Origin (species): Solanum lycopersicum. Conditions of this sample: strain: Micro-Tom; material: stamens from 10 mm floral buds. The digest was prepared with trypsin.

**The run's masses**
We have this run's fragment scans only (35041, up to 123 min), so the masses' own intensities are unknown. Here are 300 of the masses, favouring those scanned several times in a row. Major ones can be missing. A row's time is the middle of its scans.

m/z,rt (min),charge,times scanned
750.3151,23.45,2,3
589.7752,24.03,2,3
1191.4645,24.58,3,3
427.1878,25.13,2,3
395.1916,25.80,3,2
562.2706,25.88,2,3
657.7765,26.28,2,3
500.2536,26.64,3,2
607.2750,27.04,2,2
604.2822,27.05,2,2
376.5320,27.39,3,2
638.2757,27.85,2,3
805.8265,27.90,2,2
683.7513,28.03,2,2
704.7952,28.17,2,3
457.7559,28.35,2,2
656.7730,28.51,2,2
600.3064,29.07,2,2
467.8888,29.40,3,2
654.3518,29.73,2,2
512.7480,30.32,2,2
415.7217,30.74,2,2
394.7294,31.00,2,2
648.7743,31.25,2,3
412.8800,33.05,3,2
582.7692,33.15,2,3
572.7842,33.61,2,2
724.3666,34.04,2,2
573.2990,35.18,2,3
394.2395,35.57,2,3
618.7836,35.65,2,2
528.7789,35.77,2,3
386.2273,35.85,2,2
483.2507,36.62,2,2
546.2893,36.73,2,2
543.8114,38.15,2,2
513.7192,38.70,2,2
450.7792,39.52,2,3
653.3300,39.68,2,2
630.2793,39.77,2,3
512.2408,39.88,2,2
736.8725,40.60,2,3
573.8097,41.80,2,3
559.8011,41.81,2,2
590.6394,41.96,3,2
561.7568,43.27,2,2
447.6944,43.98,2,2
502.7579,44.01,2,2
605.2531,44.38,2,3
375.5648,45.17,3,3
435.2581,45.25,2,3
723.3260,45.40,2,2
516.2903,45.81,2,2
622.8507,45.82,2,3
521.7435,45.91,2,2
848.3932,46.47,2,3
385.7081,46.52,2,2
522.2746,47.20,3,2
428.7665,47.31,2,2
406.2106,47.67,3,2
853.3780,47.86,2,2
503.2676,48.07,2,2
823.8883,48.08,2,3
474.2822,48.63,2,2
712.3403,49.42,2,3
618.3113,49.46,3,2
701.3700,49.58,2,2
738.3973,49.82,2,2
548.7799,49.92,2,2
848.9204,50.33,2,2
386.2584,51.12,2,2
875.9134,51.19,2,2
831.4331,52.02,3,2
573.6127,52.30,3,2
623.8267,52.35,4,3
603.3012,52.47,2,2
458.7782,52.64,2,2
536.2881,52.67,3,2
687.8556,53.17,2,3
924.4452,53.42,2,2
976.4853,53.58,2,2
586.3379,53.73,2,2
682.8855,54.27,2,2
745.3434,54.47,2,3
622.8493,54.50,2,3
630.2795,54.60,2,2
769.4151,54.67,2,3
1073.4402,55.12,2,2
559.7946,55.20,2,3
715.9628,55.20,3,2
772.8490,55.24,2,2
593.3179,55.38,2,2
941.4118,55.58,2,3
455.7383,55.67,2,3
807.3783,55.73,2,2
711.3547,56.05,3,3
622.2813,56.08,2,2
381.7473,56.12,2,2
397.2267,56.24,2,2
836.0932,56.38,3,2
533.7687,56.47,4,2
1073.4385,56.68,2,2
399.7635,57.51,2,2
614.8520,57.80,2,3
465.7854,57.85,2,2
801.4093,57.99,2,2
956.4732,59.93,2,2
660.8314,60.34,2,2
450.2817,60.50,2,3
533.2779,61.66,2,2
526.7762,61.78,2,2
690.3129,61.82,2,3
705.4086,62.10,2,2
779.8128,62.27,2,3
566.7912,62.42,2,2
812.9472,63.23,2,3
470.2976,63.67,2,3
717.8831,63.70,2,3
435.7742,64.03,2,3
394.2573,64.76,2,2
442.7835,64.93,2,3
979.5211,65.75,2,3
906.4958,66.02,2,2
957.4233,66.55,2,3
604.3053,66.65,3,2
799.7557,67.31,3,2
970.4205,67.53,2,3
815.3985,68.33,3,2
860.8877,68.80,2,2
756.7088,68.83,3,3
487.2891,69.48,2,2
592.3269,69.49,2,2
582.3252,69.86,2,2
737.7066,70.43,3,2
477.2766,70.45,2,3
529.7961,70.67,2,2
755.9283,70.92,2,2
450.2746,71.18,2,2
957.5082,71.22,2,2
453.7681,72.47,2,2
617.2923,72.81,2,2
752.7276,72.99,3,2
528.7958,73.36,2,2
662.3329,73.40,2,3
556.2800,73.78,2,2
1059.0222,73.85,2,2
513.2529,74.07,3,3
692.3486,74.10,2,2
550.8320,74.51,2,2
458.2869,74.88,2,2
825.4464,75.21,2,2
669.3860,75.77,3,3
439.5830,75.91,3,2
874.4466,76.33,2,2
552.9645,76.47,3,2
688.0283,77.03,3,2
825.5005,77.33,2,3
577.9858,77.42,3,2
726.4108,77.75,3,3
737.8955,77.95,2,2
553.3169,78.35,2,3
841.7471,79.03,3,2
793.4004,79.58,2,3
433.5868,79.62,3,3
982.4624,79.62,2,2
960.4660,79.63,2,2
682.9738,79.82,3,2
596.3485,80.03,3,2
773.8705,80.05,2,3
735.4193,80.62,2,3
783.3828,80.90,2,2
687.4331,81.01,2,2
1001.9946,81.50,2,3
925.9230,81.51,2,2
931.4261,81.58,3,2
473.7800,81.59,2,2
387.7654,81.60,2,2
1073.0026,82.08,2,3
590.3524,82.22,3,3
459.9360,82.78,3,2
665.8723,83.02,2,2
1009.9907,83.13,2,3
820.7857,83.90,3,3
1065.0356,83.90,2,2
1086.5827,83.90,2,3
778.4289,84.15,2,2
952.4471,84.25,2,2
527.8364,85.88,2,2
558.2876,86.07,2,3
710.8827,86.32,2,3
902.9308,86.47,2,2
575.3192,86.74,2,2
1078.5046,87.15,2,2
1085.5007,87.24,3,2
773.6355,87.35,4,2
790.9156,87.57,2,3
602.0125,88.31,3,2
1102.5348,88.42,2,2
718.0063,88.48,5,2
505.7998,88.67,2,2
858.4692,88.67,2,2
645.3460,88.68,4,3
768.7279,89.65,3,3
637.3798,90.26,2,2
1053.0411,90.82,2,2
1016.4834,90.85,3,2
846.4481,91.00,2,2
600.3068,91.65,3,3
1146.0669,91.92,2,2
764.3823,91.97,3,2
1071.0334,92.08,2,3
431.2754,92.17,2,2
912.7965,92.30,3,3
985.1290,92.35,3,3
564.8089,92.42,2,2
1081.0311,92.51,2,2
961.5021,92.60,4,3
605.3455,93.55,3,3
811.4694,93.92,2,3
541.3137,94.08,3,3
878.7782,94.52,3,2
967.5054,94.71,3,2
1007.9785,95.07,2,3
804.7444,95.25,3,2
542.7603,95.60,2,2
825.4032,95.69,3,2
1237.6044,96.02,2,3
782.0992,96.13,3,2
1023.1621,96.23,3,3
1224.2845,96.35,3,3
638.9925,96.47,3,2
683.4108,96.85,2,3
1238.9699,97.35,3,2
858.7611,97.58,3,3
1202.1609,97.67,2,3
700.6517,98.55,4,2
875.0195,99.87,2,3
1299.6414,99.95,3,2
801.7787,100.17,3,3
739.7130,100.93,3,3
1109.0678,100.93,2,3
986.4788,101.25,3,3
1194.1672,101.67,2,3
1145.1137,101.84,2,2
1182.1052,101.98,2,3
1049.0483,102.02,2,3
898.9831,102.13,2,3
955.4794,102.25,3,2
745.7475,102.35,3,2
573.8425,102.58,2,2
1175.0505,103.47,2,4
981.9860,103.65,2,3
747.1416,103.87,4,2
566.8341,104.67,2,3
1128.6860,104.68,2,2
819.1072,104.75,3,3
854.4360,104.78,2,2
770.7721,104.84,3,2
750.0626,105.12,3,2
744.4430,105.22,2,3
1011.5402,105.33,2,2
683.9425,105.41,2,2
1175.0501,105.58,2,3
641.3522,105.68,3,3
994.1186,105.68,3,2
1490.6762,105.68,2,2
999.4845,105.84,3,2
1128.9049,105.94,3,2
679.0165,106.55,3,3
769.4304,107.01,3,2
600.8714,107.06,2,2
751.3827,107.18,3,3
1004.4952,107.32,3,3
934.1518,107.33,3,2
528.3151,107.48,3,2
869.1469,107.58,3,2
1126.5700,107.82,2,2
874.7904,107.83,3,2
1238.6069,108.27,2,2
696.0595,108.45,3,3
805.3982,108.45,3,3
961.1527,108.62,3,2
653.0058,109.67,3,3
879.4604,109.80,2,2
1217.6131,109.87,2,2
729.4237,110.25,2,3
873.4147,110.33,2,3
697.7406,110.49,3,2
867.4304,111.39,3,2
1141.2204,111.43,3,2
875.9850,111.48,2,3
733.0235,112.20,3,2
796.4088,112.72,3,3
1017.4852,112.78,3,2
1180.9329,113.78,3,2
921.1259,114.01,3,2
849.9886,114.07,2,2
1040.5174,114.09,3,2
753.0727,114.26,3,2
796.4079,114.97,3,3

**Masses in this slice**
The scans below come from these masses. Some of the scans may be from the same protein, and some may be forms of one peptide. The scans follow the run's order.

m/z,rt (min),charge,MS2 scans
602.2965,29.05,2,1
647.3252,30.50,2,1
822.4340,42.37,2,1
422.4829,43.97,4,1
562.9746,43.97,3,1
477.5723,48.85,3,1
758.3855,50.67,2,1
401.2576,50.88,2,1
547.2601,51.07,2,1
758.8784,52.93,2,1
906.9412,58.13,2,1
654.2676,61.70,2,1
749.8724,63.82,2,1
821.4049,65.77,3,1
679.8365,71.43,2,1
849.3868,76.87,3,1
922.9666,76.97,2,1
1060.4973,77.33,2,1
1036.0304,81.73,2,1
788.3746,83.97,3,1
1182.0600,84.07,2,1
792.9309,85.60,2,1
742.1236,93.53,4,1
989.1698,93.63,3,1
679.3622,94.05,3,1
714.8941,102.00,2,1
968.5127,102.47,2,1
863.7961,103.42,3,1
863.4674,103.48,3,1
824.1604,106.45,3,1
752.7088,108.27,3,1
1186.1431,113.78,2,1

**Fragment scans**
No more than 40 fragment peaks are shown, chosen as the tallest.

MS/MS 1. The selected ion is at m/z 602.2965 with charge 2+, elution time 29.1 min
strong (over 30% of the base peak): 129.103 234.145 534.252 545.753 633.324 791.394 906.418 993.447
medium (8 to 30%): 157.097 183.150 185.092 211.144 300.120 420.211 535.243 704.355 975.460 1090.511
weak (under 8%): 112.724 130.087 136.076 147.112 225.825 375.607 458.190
Peak annotations: 147.112 is y1; 234.145 is y2; 420.211 is y4; 534.252 is y5; 633.324 is y6; 704.355 is y7; 791.394 is y8; 906.418 is y9; 993.447 is y10; 1090.511 is y11; 545.753 is y11 2+; 211.144 is b2; 129.103 is y1-H2O; 130.087 is y1-NH3; 183.150 is a2; 157.097 is internal-PS-CO; 185.092 is internal-PS; 300.120 is internal-PSD; 458.190 is internal-PSDSA
Candidate: LPSDSAVNGESK, 99%

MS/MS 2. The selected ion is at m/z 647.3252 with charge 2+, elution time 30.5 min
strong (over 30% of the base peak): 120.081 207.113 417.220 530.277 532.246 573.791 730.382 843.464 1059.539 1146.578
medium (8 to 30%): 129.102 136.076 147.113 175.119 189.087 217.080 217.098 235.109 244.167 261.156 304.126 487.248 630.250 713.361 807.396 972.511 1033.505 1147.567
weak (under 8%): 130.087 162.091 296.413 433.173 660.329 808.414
Peak annotations: 147.113 is y1; 261.156 is y2; 487.248 is y4; 730.382 is y6; 843.464 is y7; 972.511 is y8; 1059.539 is y9; 530.277 is y9 2+; 1146.578 is y10; 573.791 is y10 2+; 235.109 is b2; 807.396 is b7; 1033.505 is b9; 129.102 is y1-H2O; 130.087 is y1-NH3; 713.361 is y6-NH3; 217.098 is b2-H2O; 304.126 is b3-H2O; 433.173 is b4-H2O; 207.113 is a2; 189.087 is internal-SE-CO; 217.080 is internal-SE; 120.081 is imm F
Candidate: FSSEISRPENK, 99%

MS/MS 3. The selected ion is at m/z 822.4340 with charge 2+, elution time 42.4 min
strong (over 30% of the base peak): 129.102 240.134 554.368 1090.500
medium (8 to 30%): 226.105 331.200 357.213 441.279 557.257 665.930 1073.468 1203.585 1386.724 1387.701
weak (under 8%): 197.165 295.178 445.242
Peak annotations: 1090.500 is y11; 1203.585 is y12; 1387.701 is y14; 441.279 is b4; 554.368 is b5; 129.102 is y1-H2O; 1073.468 is y11-NH3; 240.134 is b2-NH3; 557.257 is internal-PSDSAV
Candidate: KQLALPSDSAVNGESK, 60%

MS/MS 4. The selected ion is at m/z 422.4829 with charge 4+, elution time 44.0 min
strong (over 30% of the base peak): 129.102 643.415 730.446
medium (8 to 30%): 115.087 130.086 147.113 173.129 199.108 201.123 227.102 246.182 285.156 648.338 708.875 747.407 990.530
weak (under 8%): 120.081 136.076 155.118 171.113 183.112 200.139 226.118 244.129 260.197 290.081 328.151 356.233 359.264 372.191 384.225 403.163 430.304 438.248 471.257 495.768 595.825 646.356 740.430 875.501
Peak annotations: 147.113 is y1; 246.182 is y2; 359.264 is y3; 648.338 is y5; 747.407 is y6; 875.501 is y7; 990.530 is y8; 495.768 is y8 2+; 595.825 is y10 2+; 708.875 is y12 2+; 129.102 is y1-H2O; 130.086 is y1-NH3; 115.087 is a2; 328.151 is internal-PET; 403.163 is internal-C[Carbamidomethyl]EI
Candidate: AAKPETVDKVC[Carbamidomethyl]EIVK, 99%

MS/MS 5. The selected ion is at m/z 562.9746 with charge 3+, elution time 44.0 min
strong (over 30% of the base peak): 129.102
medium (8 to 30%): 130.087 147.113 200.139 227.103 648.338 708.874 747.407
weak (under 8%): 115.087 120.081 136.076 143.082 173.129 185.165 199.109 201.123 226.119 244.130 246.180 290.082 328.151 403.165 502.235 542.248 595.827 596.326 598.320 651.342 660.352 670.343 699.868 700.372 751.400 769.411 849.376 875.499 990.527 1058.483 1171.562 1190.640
Same neutral mass as scan 4, at another charge and at about the same time. Shared peaks include scan 4's y1, y2, y5, y6, y7, y8, y10 2+ and y12 2+.
Peak annotations: 147.113 is y1; 246.180 is y2; 648.338 is y5; 747.407 is y6; 875.499 is y7; 990.527 is y8; 1190.640 is y10; 595.827 is y10 2+; 660.352 is y11 2+; 708.874 is y12 2+; 143.082 is b2; 598.320 is b6; 129.102 is y1-H2O; 130.087 is y1-NH3; 651.342 is y11-H2O 2+; 699.868 is y12-H2O 2+; 115.087 is a2; 328.151 is internal-PET; 403.165 is internal-C[Carbamidomethyl]EI; 502.235 is internal-VC[Carbamidomethyl]EI; 542.248 is internal-PETVD; 670.343 is internal-PETVDK; 596.326 is y10 2+ iso1; 700.372 is y12-H2O 2+ iso1
Candidate: AAKPETVDKVC[Carbamidomethyl]EIVK, 99%

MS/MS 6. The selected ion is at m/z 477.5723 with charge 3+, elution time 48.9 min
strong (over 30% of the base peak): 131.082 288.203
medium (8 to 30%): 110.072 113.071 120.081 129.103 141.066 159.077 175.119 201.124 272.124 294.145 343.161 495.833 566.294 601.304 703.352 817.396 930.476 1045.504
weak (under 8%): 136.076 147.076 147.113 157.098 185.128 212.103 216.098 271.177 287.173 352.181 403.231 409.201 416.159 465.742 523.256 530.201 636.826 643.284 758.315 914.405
Peak annotations: 175.119 is y1; 288.203 is y2; 403.231 is y3; 566.294 is y4; 703.352 is y5; 352.181 is y5 2+; 817.396 is y6; 409.201 is y6 2+; 930.476 is y7; 465.742 is y7 2+; 1045.504 is y8; 523.256 is y8 2+; 601.304 is y10 2+; 636.826 is y11 2+; 159.077 is b2; 271.177 is y2-NH3; 141.066 is b2-H2O; 212.103 is b3-H2O; 131.082 is a2; 129.103 is internal-GV-CO; 157.098 is internal-GV; 216.098 is internal-SAG; 272.124 is internal-GVD; 343.161 is internal-DIN; 416.159 is internal-HYD; 530.201 is internal-NHYD; 110.072 is imm H; 136.076 is imm Y
Candidate: ASAGVDINHYDIR, 99%

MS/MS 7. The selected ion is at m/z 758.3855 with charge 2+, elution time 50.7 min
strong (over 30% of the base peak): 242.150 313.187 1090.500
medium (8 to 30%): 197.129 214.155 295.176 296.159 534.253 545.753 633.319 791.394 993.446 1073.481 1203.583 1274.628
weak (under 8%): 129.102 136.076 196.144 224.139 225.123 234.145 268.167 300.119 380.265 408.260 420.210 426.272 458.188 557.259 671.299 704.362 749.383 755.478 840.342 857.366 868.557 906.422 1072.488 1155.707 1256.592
Against scan 1, the neutral mass is about 312.18 Da heavier. The peaks in common include scan 1's y5, y6, y7, y8, y9, y10, y11 and y11 2+.
Peak annotations: 234.145 is y2; 420.210 is y4; 534.253 is y5; 633.319 is y6; 704.362 is y7; 791.394 is y8; 906.422 is y9; 993.446 is y10; 1090.500 is y11; 545.753 is y11 2+; 1203.583 is y12; 1274.628 is y13; 242.150 is b2; 313.187 is b3; 426.272 is b4; 129.102 is y1-H2O; 1072.488 is y11-H2O; 1073.481 is y11-NH3; 224.139 is b2-H2O; 225.123 is b2-NH3; 295.176 is b3-H2O; 296.159 is b3-NH3; 408.260 is b4-H2O; 214.155 is a2; 749.383 is precursor-H2O 2+; 300.119 is internal-PSD; 458.188 is internal-PSDSA; 557.259 is internal-PSDSAV
Candidate: QLALPSDSAVNGESK, 99%

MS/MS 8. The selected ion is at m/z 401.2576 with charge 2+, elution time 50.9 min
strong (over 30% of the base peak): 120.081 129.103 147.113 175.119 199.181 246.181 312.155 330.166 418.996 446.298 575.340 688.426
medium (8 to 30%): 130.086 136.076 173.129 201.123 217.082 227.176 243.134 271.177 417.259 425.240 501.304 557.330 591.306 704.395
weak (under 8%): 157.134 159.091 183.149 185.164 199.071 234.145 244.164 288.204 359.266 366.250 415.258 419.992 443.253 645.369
Peak annotations: 147.113 is y1; 246.181 is y2; 359.266 is y3; 446.298 is y4; 575.340 is y5; 688.426 is y6; 227.176 is b2; 443.253 is b4; 129.103 is y1-H2O; 130.086 is y1-NH3; 557.330 is y5-H2O; 425.240 is b4-H2O; 199.181 is a2; 415.258 is a4; 173.129 is internal-SI-CO; 199.071 is internal-ES-H2O; 201.123 is internal-SI; 217.082 is internal-ES; 243.134 is internal-LE; 312.155 is internal-LES-H2O; 330.166 is internal-LES
Candidate: ILESIVK, 99%

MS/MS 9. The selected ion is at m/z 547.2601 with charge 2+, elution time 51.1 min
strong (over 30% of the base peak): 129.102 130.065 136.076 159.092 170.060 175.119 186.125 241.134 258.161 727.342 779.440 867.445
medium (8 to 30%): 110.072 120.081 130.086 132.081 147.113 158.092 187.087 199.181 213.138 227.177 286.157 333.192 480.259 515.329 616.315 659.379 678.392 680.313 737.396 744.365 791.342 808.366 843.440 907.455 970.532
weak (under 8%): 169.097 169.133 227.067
Peak annotations: 147.113 is y1; 333.192 is y2; 680.313 is y5; 808.366 is y6; 286.157 is b2; 129.102 is y1-H2O; 130.086 is y1-NH3; 744.365 is y6-CH4SO; 791.342 is y6-NH3; 843.440 is y7-CH4SO; 258.161 is a2; 159.092 is imm W
Candidate: WVQAM[Oxidation]EWK, 99%

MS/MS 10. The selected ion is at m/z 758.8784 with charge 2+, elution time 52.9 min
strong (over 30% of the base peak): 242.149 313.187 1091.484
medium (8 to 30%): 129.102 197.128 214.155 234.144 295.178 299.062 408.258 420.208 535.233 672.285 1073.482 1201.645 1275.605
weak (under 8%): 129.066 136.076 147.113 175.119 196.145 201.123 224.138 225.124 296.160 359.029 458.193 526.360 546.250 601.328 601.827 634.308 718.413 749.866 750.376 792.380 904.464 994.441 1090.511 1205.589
Against scan 7, the neutral mass is about 0.99 Da heavier. Shared peaks include that scan's b2, b3, y2 and y4. Shifted by that mass: scan 7's y5 to 535.233, y6 to 634.308, y8 to 792.380, y10 to 994.441, y11 to 1091.484.
Peak annotations: 147.113 is y1; 234.144 is y2; 420.208 is y4; 535.233 is y5; 634.308 is y6; 792.380 is y8; 994.441 is y10; 1091.484 is y11; 546.250 is y11 2+; 1275.605 is y13; 242.149 is b2; 313.187 is b3; 129.102 is y1-H2O; 1073.482 is y11-H2O; 224.138 is b2-H2O; 225.124 is b2-NH3; 295.178 is b3-H2O; 296.160 is b3-NH3; 408.258 is b4-H2O; 214.155 is a2; 749.866 is precursor-H2O 2+
Candidate: QLALPSDSAVN[Deamidated]GESK, 99%

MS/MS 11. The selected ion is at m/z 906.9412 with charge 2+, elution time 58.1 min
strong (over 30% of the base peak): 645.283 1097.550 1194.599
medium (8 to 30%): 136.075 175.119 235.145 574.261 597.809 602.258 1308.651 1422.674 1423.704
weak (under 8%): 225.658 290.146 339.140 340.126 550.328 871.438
Peak annotations: 175.119 is y1; 290.146 is y2; 645.283 is y5; 871.438 is y7; 1097.550 is y9; 1194.599 is y10; 597.809 is y10 2+; 1308.651 is y11; 1422.674 is y12; 602.258 is b5-NH3; 235.145 is a2; 136.075 is imm Y
Candidate: YVQNNPPELIPEEDR, 99%

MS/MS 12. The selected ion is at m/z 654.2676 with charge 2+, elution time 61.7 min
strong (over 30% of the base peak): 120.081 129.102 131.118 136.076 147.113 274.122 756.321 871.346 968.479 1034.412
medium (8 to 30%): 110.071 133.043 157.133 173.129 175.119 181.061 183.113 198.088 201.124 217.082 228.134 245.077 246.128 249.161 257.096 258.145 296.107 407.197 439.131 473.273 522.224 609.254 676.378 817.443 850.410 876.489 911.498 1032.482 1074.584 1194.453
Peak annotations: 147.113 is y1; 407.197 is y3; 522.224 is y4; 609.254 is y5; 756.321 is y6; 871.346 is y7; 1034.412 is y8; 1194.453 is y9; 274.122 is b2; 129.102 is y1-H2O; 258.145 is y2-H2O; 246.128 is a2; 439.131 is internal-C[Carbamidomethyl]YD; 120.081 is imm F; 133.043 is imm C(cam); 136.076 is imm Y
Candidate: LC[Carbamidomethyl]YDFSDMEK, 99%

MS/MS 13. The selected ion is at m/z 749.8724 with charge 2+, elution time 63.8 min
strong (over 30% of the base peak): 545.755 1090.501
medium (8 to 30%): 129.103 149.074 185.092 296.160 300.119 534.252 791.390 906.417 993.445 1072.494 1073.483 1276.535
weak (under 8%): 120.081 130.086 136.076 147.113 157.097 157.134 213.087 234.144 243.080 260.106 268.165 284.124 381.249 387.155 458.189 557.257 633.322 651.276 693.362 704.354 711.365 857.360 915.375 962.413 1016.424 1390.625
Compared with scan 7, the neutral mass is about 17.03 Da lighter. Recurring here: scan 7's y5, y6, y7, y8, y9, y10, y11 and y11 2+. Moved by the same mass: that scan's b3 to 296.160.
Peak annotations: 147.113 is y1; 234.144 is y2; 534.252 is y5; 633.322 is y6; 704.354 is y7; 791.390 is y8; 906.417 is y9; 993.445 is y10; 1090.501 is y11; 545.755 is y11 2+; 296.160 is b3; 129.103 is y1-H2O; 130.086 is y1-NH3; 1072.494 is y11-H2O; 1073.483 is y11-NH3; 268.165 is a3; 157.097 is internal-PS-CO; 185.092 is internal-PS; 300.119 is internal-PSD; 458.189 is internal-PSDSA; 557.257 is internal-PSDSAV
Candidate: [Gln->pyro-Glu]-QLALPSDSAVNGESK, 99%

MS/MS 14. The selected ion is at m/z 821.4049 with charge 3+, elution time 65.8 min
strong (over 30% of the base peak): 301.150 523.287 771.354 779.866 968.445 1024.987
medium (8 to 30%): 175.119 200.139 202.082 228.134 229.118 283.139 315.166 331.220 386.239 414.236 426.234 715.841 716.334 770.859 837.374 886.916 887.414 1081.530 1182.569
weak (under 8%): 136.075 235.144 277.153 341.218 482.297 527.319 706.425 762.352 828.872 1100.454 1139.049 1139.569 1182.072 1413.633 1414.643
Peak annotations: 175.119 is y1; 331.220 is y2; 715.841 is y13 2+; 779.866 is y14 2+; 837.374 is y15 2+; 886.916 is y16 2+; 968.445 is y17 2+; 1024.987 is y18 2+; 1081.530 is y19 2+; 1182.072 is y21 2+; 301.150 is b3; 414.236 is b4; 527.319 is b5; 1413.633 is y13-NH3; 770.859 is y14-H2O 2+; 771.354 is y14-NH3 2+; 828.872 is y15-NH3 2+; 283.139 is b3-H2O; 386.239 is a4; 200.139 is internal-NL-CO; 202.082 is internal-SN; 228.134 is internal-NL; 277.153 is internal-IY; 315.166 is internal-SNL; 341.218 is internal-NLI; 136.075 is imm Y; 887.414 is y16 2+ iso1; 1182.569 is y21 2+ iso1; 1414.643 is y13-NH3 iso1
Candidate: VSNLIYVDQPTGTGFSYSSDRR, 90%

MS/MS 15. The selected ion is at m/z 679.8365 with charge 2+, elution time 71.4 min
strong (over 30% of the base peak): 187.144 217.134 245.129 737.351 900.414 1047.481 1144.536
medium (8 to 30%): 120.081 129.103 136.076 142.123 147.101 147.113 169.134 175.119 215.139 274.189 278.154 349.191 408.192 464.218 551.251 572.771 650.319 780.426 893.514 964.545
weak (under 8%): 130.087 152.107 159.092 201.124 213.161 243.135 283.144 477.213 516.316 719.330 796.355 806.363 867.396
Peak annotations: 147.113 is y1; 278.154 is y2; 349.191 is y3; 464.218 is y4; 551.251 is y5; 650.319 is y6; 737.351 is y7; 900.414 is y8; 1047.481 is y9; 1144.536 is y10; 572.771 is y10 2+; 215.139 is b2; 129.103 is y1-H2O; 130.087 is y1-NH3; 187.144 is a2; 217.134 is internal-PF-CO; 245.129 is internal-PF; 408.192 is internal-PFY; 120.081 is imm F; 136.076 is imm Y
Candidate: LTPFYSVSDAMK, 99%

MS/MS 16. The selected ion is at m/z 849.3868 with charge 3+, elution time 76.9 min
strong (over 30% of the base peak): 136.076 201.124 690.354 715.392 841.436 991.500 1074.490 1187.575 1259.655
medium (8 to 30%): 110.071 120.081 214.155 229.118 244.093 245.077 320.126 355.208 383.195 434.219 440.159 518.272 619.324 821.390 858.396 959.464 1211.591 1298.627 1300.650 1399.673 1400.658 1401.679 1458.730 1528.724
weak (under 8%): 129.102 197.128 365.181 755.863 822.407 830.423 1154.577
Peak annotations: 355.208 is y3; 518.272 is y4; 619.324 is y5; 690.354 is y6; 821.390 is y7; 991.500 is y9; 1154.577 is y10; 1211.591 is y11; 1298.627 is y12; 1399.673 is y13; 229.118 is b2; 129.102 is y1-H2O; 755.863 is y14-NH3 2+; 201.124 is a2; 244.093 is internal-QD; 245.077 is internal-DE; 320.126 is internal-GFD; 110.071 is imm H; 120.081 is imm F; 136.076 is imm Y
Candidate: DLQDEGFDVQTSGYGLMATYHAK, 99%

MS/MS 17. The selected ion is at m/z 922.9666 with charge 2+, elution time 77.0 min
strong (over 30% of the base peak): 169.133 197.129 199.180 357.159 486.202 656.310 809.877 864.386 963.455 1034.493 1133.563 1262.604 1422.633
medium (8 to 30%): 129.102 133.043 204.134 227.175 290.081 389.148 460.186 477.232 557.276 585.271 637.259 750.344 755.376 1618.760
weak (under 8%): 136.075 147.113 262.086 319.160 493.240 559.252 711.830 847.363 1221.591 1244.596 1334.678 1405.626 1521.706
Peak annotations: 147.113 is y1; 204.134 is y2; 319.160 is y3; 477.232 is y5; 637.259 is y6; 750.344 is y7; 864.386 is y8; 963.455 is y9; 1034.493 is y10; 1133.563 is y11; 1262.604 is y12; 1422.633 is y13; 711.830 is y13 2+; 1521.706 is y14; 1618.760 is y15; 809.877 is y15 2+; 227.175 is b2; 129.102 is y1-H2O; 847.363 is y8-NH3; 1244.596 is y12-H2O; 199.180 is a2; 169.133 is internal-PV-CO; 197.129 is internal-PV; 262.086 is internal-C[Carbamidomethyl]E-CO; 290.081 is internal-C[Carbamidomethyl]E; 357.159 is internal-PVC[Carbamidomethyl]; 389.148 is internal-VC[Carbamidomethyl]E; 460.186 is internal-C[Carbamidomethyl]EVA; 486.202 is internal-PVC[Carbamidomethyl]E; 585.271 is internal-PVC[Carbamidomethyl]EV; 656.310 is internal-PVC[Carbamidomethyl]EVA; 133.043 is imm C(cam)
Candidate: LIPVC[Carbamidomethyl]EVAVNLC[Carbamidomethyl]GTDGK, 99%

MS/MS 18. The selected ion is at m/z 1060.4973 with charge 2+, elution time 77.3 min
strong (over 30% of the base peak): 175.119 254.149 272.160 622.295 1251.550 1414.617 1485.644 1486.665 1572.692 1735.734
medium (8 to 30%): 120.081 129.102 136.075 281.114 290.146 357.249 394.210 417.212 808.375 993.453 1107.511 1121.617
Peak annotations: 175.119 is y1; 290.146 is y2; 622.295 is y5; 808.375 is y6; 993.453 is y8; 1107.511 is y9; 1251.550 is y11; 1414.617 is y12; 1485.644 is y13; 1572.692 is y14; 1735.734 is y15; 272.160 is b3; 254.149 is b3-H2O; 120.081 is imm F; 136.075 is imm Y
Candidate: GTLLYSAYGSNGQWGQFDR, 99%

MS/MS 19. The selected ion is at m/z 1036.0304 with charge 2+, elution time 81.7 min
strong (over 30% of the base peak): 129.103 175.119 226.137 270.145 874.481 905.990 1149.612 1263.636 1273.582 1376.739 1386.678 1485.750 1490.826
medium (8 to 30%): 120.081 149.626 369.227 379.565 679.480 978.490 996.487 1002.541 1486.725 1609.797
Peak annotations: 175.119 is y1; 369.227 is y3; 996.487 is y8; 1273.582 is y10; 1386.678 is y11; 1485.750 is y12; 270.145 is b3-H2O
Candidate: LSSLGQVINYEAYTYPPR, 90%

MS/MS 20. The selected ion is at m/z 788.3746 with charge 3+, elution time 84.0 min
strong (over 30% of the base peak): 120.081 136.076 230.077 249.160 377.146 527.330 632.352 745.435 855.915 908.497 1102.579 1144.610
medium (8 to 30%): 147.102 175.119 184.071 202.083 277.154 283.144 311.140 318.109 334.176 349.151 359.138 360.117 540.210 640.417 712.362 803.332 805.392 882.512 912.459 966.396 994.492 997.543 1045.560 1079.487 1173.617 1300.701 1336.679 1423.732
Peak annotations: 175.119 is y1; 632.352 is y6; 745.435 is y7; 908.497 is y8; 1045.560 is y9; 1102.579 is y10; 1173.617 is y11; 1336.679 is y12; 712.362 is y13 2+; 805.392 is y15 2+; 855.915 is y16 2+; 912.459 is y17 2+; 230.077 is b2; 377.146 is b3; 540.210 is b4; 359.138 is b3-H2O; 360.117 is b3-NH3; 202.083 is a2; 349.151 is a3; 249.160 is internal-YI-CO; 277.154 is internal-YI; 283.144 is internal-FY-CO; 311.140 is internal-FY; 120.081 is imm F; 136.076 is imm Y
Candidate: NDFYITGESYAGHYIPAFAAR, 99%

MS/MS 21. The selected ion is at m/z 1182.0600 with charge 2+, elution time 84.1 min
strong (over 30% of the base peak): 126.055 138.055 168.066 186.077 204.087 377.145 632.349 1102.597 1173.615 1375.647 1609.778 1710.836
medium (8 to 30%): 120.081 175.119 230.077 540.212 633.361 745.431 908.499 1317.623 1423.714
Same neutral mass as scan 20, in a different charge state and at about the same time. Shared peaks include that scan's b2, b3, b4, y1, y6, y7, y8 and y11.
Peak annotations: 175.119 is y1; 632.349 is y6; 745.431 is y7; 908.499 is y8; 1173.615 is y11; 1423.714 is y13; 1609.778 is y15; 1710.836 is y16; 230.077 is b2; 377.145 is b3; 540.212 is b4; 120.081 is imm F
Candidate: NDFYITGESYAGHYIPAFAAR, 99%

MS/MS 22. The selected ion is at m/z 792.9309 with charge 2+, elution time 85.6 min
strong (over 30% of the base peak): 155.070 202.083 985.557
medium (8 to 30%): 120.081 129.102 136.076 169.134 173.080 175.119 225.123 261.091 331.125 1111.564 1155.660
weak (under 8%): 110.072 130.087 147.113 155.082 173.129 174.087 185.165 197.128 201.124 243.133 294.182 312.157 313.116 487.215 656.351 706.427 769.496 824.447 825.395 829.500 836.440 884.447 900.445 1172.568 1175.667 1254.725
Peak annotations: 147.113 is y1; 985.557 is y9; 1155.660 is y11; 1254.725 is y12; 202.083 is b2; 331.125 is b3; 487.215 is b5; 129.102 is y1-H2O; 130.087 is y1-NH3; 313.116 is b3-H2O; 174.087 is a2
Candidate: NSEVGIPTLLEDGIK, 90%

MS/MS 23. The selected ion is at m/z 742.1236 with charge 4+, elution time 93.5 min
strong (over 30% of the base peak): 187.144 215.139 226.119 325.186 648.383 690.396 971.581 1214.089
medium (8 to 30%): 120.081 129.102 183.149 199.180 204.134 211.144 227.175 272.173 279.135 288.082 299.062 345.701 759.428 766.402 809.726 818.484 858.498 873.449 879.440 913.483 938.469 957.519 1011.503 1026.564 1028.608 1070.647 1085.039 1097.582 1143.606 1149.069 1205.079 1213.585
Peak annotations: 690.396 is y6; 345.701 is y6 2+; 818.484 is y7; 766.402 is y13 2+; 873.449 is y15 2+; 1011.503 is y17 2+; 1085.039 is y18 2+; 1149.069 is y19 2+; 1213.585 is y20 2+; 879.440 is y22 3+; 215.139 is b2; 1205.079 is y20-NH3 2+; 187.144 is a2; 325.186 is internal-LNP; 120.081 is imm F; 1214.089 is y20 2+ iso1
Candidate: TLNPLEQFFEVDRTPEDDKPVVYGR via the M+1 peak, 85%

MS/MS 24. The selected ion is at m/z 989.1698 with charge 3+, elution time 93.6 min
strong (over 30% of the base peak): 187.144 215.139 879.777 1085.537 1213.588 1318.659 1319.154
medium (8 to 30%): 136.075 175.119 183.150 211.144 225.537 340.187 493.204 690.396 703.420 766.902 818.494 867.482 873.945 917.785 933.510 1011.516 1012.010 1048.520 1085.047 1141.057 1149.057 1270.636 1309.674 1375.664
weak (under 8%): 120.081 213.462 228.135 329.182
Peak annotations: 175.119 is y1; 690.396 is y6; 818.494 is y7; 933.510 is y8; 1375.664 is y12; 1011.516 is y17 2+; 1085.047 is y18 2+; 1149.057 is y19 2+; 1213.588 is y20 2+; 215.139 is b2; 329.182 is b3; 1318.659 is b11; 1309.674 is y22-H2O 2+; 187.144 is a2; 183.150 is internal-PL-CO; 211.144 is internal-PL; 228.135 is internal-LN; 340.187 is internal-PLE; 120.081 is imm F; 136.075 is imm Y; 1012.010 is y17 2+ iso1
Candidate: TLNPLEQFFEVDRTPEDDKPVVYGR via the M+1 peak, 85%

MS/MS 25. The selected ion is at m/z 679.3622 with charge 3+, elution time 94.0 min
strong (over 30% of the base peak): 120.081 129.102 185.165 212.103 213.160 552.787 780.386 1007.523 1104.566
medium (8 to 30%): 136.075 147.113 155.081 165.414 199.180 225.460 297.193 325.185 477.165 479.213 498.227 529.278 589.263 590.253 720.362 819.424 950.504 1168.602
Peak annotations: 147.113 is y1; 780.386 is y8; 950.504 is y10; 1007.523 is y11; 1104.566 is y12; 552.787 is y12 2+; 720.362 is b6; 819.424 is b7; 129.102 is y1-H2O; 477.165 is b4-NH3; 589.263 is b5-H2O; 155.081 is internal-PG; 185.165 is internal-IV-CO; 212.103 is internal-PGG; 213.160 is internal-IV; 325.185 is internal-LPGG; 479.213 is internal-SYDL; 120.081 is imm F; 136.075 is imm Y
Candidate: QSYDLIVLPGGLGGAETFAK, 90%

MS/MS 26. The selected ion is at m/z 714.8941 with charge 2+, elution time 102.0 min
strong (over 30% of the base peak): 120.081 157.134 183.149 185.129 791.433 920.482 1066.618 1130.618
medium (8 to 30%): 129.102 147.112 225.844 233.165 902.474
Peak annotations: 147.112 is y1; 791.433 is y7; 920.482 is y8; 1130.618 is y10; 185.129 is b2; 129.102 is y1-H2O; 902.474 is y8-H2O; 1066.618 is y10-CH4SO; 157.134 is a2
Candidate: AINPLELAM[Oxidation]EALK, 90%

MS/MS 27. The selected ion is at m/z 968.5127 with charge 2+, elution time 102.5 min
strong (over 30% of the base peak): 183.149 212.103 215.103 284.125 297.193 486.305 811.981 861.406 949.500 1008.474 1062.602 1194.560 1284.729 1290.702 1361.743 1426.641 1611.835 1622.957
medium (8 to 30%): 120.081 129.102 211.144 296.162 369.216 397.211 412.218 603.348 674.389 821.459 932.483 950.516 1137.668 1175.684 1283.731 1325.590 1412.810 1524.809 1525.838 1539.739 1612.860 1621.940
Peak annotations: 603.348 is y6; 674.389 is y7; 821.459 is y8; 949.500 is y9; 1062.602 is y10; 1175.684 is y11; 1290.702 is y12; 1361.743 is y13; 1524.809 is y14; 1611.835 is y15; 212.103 is b3; 412.218 is b5; 129.102 is y1-H2O; 932.483 is y9-NH3; 120.081 is imm F
Candidate: GGPISYADLIQFAAQSAVK, 99%
Probably co-isolated: GPELLTMWFGESEANVR (2+, m/z 968.47): 284.125 is b3; 397.211 is b4; 861.406 is y8; 1008.474 is y9; 1194.560 is y10; 1325.590 is y11; 1426.641 is y12

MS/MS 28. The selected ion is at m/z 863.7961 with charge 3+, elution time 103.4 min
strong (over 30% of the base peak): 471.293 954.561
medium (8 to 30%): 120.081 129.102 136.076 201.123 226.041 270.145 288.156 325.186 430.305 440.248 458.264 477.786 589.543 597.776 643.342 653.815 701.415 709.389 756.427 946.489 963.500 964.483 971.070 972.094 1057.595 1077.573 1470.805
Peak annotations: 430.305 is y4; 701.415 is y7; 954.561 is y10; 477.786 is y10 2+; 288.156 is b3; 458.264 is b5; 129.102 is y1-H2O; 270.145 is b3-H2O; 440.248 is b5-H2O; 201.123 is internal-TV; 120.081 is imm F
Candidate: STVVAVFIASEENSSIPGVGVDALVK via the M+1 peak, 30%; else STVVAVFIASEEN[Deamidated]SSIPGVGVDALVK, 30%
Either deamidation, or the instrument picked a heavier isotope.

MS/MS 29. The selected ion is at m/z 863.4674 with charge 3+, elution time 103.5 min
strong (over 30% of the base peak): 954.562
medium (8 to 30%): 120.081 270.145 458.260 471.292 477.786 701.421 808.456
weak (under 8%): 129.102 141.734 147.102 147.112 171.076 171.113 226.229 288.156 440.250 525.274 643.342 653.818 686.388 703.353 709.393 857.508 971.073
Peak annotations: 147.112 is y1; 701.421 is y7; 857.508 is y9; 954.562 is y10; 477.786 is y10 2+; 288.156 is b3; 458.260 is b5; 129.102 is y1-H2O; 171.076 is b2-H2O; 270.145 is b3-H2O; 440.250 is b5-H2O; 686.388 is b7-H2O; 171.113 is internal-VA; 120.081 is imm F
Candidate: STVVAVFIASEENSSIPGVGVDALVK, 60%

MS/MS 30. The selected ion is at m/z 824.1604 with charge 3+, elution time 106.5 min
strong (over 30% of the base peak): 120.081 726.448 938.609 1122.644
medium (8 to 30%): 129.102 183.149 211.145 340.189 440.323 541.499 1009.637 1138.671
Peak annotations: 726.448 is y6; 938.609 is y8; 1009.637 is y9; 1138.671 is y10; 440.323 is b4; 1122.644 is b11; 211.145 is b2-NH3
Candidate: KVLVPIANGTEPIEAIVPIDILR, 90%

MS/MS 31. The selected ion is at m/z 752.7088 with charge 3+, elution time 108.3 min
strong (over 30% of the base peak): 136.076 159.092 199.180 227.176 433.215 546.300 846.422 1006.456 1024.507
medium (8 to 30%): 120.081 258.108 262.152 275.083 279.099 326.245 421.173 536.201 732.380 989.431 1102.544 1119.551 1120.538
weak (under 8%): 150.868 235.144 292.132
Peak annotations: 262.152 is y2; 433.215 is y4; 546.300 is y5; 732.380 is y6; 846.422 is y7; 1006.456 is y8; 1119.551 is y9; 227.176 is b2; 326.245 is b3; 1024.507 is b9; 989.431 is y8-NH3; 199.180 is a2; 258.108 is internal-AGE; 275.083 is internal-C[Carbamidomethyl]N; 279.099 is internal-YD; 292.132 is internal-YAG; 421.173 is internal-YAGE; 136.076 is imm Y; 159.092 is imm W
Candidate: LLVYAGEYDLIC[Carbamidomethyl]NWLGNSR, 99%

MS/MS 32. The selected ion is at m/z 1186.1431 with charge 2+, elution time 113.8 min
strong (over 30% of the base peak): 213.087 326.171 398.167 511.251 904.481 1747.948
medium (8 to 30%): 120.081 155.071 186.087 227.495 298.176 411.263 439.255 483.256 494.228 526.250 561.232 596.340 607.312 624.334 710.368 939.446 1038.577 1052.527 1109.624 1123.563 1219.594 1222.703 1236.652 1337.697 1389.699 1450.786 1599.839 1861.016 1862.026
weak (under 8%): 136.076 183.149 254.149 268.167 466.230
Peak annotations: 526.250 is y4; 710.368 is y6; 939.446 is y8; 1052.527 is y9; 1123.563 is y10; 1236.652 is y11; 1337.697 is y12; 1450.786 is y13; 1747.948 is y16; 1861.016 is y17; 186.087 is b2; 398.167 is b4; 511.251 is b5; 624.334 is b6; 494.228 is b5-NH3; 607.312 is b6-NH3; 904.481 is b9-NH3; 483.256 is a5; 596.340 is a6; 213.087 is internal-PD; 298.176 is internal-IPS; 326.171 is internal-PDI; 411.263 is internal-IIPS; 439.255 is internal-PDII; 136.076 is imm Y; 1862.026 is y17 iso1
Candidate: ANPDIIPSLLTLALNDAITYDK, 99%

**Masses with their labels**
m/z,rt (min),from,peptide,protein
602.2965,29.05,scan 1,LPSDSAVNGESK,Acyl carrier protein (A0A3Q7EGP8)
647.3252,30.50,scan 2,FSSEISRPENK,CLEB3J9
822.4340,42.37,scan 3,KQLALPSDSAVNGESK (uncertain),"Acyl carrier protein (A0A3Q7EGP8), if the peptide is right"
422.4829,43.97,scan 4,AAKPETVDKVC[Carbamidomethyl]EIVK,Acyl carrier protein (A0A3Q7EGP8)
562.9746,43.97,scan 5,AAKPETVDKVC[Carbamidomethyl]EIVK,Acyl carrier protein (A0A3Q7EGP8)
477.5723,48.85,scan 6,ASAGVDINHYDIR,Carboxypeptidase (A0A3Q7IQ51)
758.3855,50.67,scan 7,QLALPSDSAVNGESK,Acyl carrier protein (A0A3Q7EGP8)
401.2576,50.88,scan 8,ILESIVK,DJ-1/PfpI domain-containing protein (A0A3Q7HEC9)
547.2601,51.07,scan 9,WVQAM[Oxidation]EWK,Carboxypeptidase (A0A3Q7IQ51)
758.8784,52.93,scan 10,QLALPSDSAVN[Deamidated]GESK,Acyl carrier protein (A0A3Q7EGP8)
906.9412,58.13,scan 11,YVQNNPPELIPEEDR,Acetylornithine deacetylase (A0A3Q7HTY1)
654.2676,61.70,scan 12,LC[Carbamidomethyl]YDFSDMEK,Carboxypeptidase (A0A3Q7IQ51)
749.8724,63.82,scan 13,[Gln->pyro-Glu]-QLALPSDSAVNGESK,Acyl carrier protein (A0A3Q7EGP8)
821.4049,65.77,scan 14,VSNLIYVDQPTGTGFSYSSDRR,Carboxypeptidase (A0A3Q7IQ51)
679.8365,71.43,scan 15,LTPFYSVSDAMK,Acetylornithine deacetylase (A0A3Q7HTY1)
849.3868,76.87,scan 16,DLQDEGFDVQTSGYGLMATYHAK,Acetylornithine deacetylase (A0A3Q7HTY1)
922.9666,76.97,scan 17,LIPVC[Carbamidomethyl]EVAVNLC[Carbamidomethyl]GTDGK,Carboxypeptidase (A0A3Q7IQ51)
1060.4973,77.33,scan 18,GTLLYSAYGSNGQWGQFDR,CLEB3J9
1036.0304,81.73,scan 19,LSSLGQVINYEAYTYPPR,CLEB3J9
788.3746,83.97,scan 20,NDFYITGESYAGHYIPAFAAR,Carboxypeptidase (A0A3Q7IQ51)
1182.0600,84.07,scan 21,NDFYITGESYAGHYIPAFAAR,Carboxypeptidase (A0A3Q7IQ51)
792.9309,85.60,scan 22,NSEVGIPTLLEDGIK,Carboxypeptidase (A0A3Q7IQ51)
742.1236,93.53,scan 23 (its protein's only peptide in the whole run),TLNPLEQFFEVDRTPEDDKPVVYGR via the M+1 peak,Large ribosomal subunit protein uL29m (A0A3Q7FSY3) (rests on one peptide)
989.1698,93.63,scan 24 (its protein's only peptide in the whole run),TLNPLEQFFEVDRTPEDDKPVVYGR via the M+1 peak,Large ribosomal subunit protein uL29m (A0A3Q7FSY3) (rests on one peptide)
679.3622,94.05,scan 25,QSYDLIVLPGGLGGAETFAK,DJ-1/PfpI domain-containing protein (A0A3Q7HEC9)
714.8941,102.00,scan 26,AINPLELAM[Oxidation]EALK,Acetylornithine deacetylase (A0A3Q7HTY1)
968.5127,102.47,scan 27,GGPISYADLIQFAAQSAVK,CLEB3J9
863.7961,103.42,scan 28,STVVAVFIASEENSSIPGVGVDALVK via the M+1 peak (only a guess),"Acetylornithine deacetylase (A0A3Q7HTY1), if the peptide is right"
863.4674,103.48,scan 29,STVVAVFIASEENSSIPGVGVDALVK (uncertain),"Acetylornithine deacetylase (A0A3Q7HTY1), if the peptide is right"
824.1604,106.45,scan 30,KVLVPIANGTEPIEAIVPIDILR,DJ-1/PfpI domain-containing protein (A0A3Q7HEC9)
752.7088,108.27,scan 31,LLVYAGEYDLIC[Carbamidomethyl]NWLGNSR,Carboxypeptidase (A0A3Q7IQ51)
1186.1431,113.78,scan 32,ANPDIIPSLLTLALNDAITYDK,CLEB3J9

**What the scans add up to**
- Scans 1, 4, 5, 7, 10 and 13: 3 peptides of Acyl carrier protein (LOC101264756, A0A3Q7EGP8). These scans cover residues 54-68 and 70-84 of its 136 residues. Scan 3 may belong here too.
- Scans 2, 18, 19, 27 and 32: 5 peptides of Thylakoid lumenal 29 kDa protein, chloroplastic (CLEB3J9, Q9THX6). These scans cover residues 104-125, 138-148, 170-188, 206-224 and 319-336 of its 345 residues.
- Scans 6, 9, 12, 14, 17, 20, 21, 22 and 31: 8 peptides of Carboxypeptidase (A0A3Q7IQ51). These scans cover residues 259-280, 310-330, 385-401, 420-432, 439-448 and 484-525 of its 600 residues.
- Scans 8, 25 and 30: 3 peptides of DJ-1/PfpI domain-containing protein (A0A3Q7HEC9). These scans cover residues 57-79, 160-166 and 363-382 of its 483 residues.
- Scans 11, 15, 16 and 26: 4 peptides of Acetylornithine deacetylase (LOC101267549, A0A3Q7HTY1). These scans cover residues 32-46, 230-242, 296-307 and 391-413 of its 438 residues. Scans 28 and 29 may belong here too.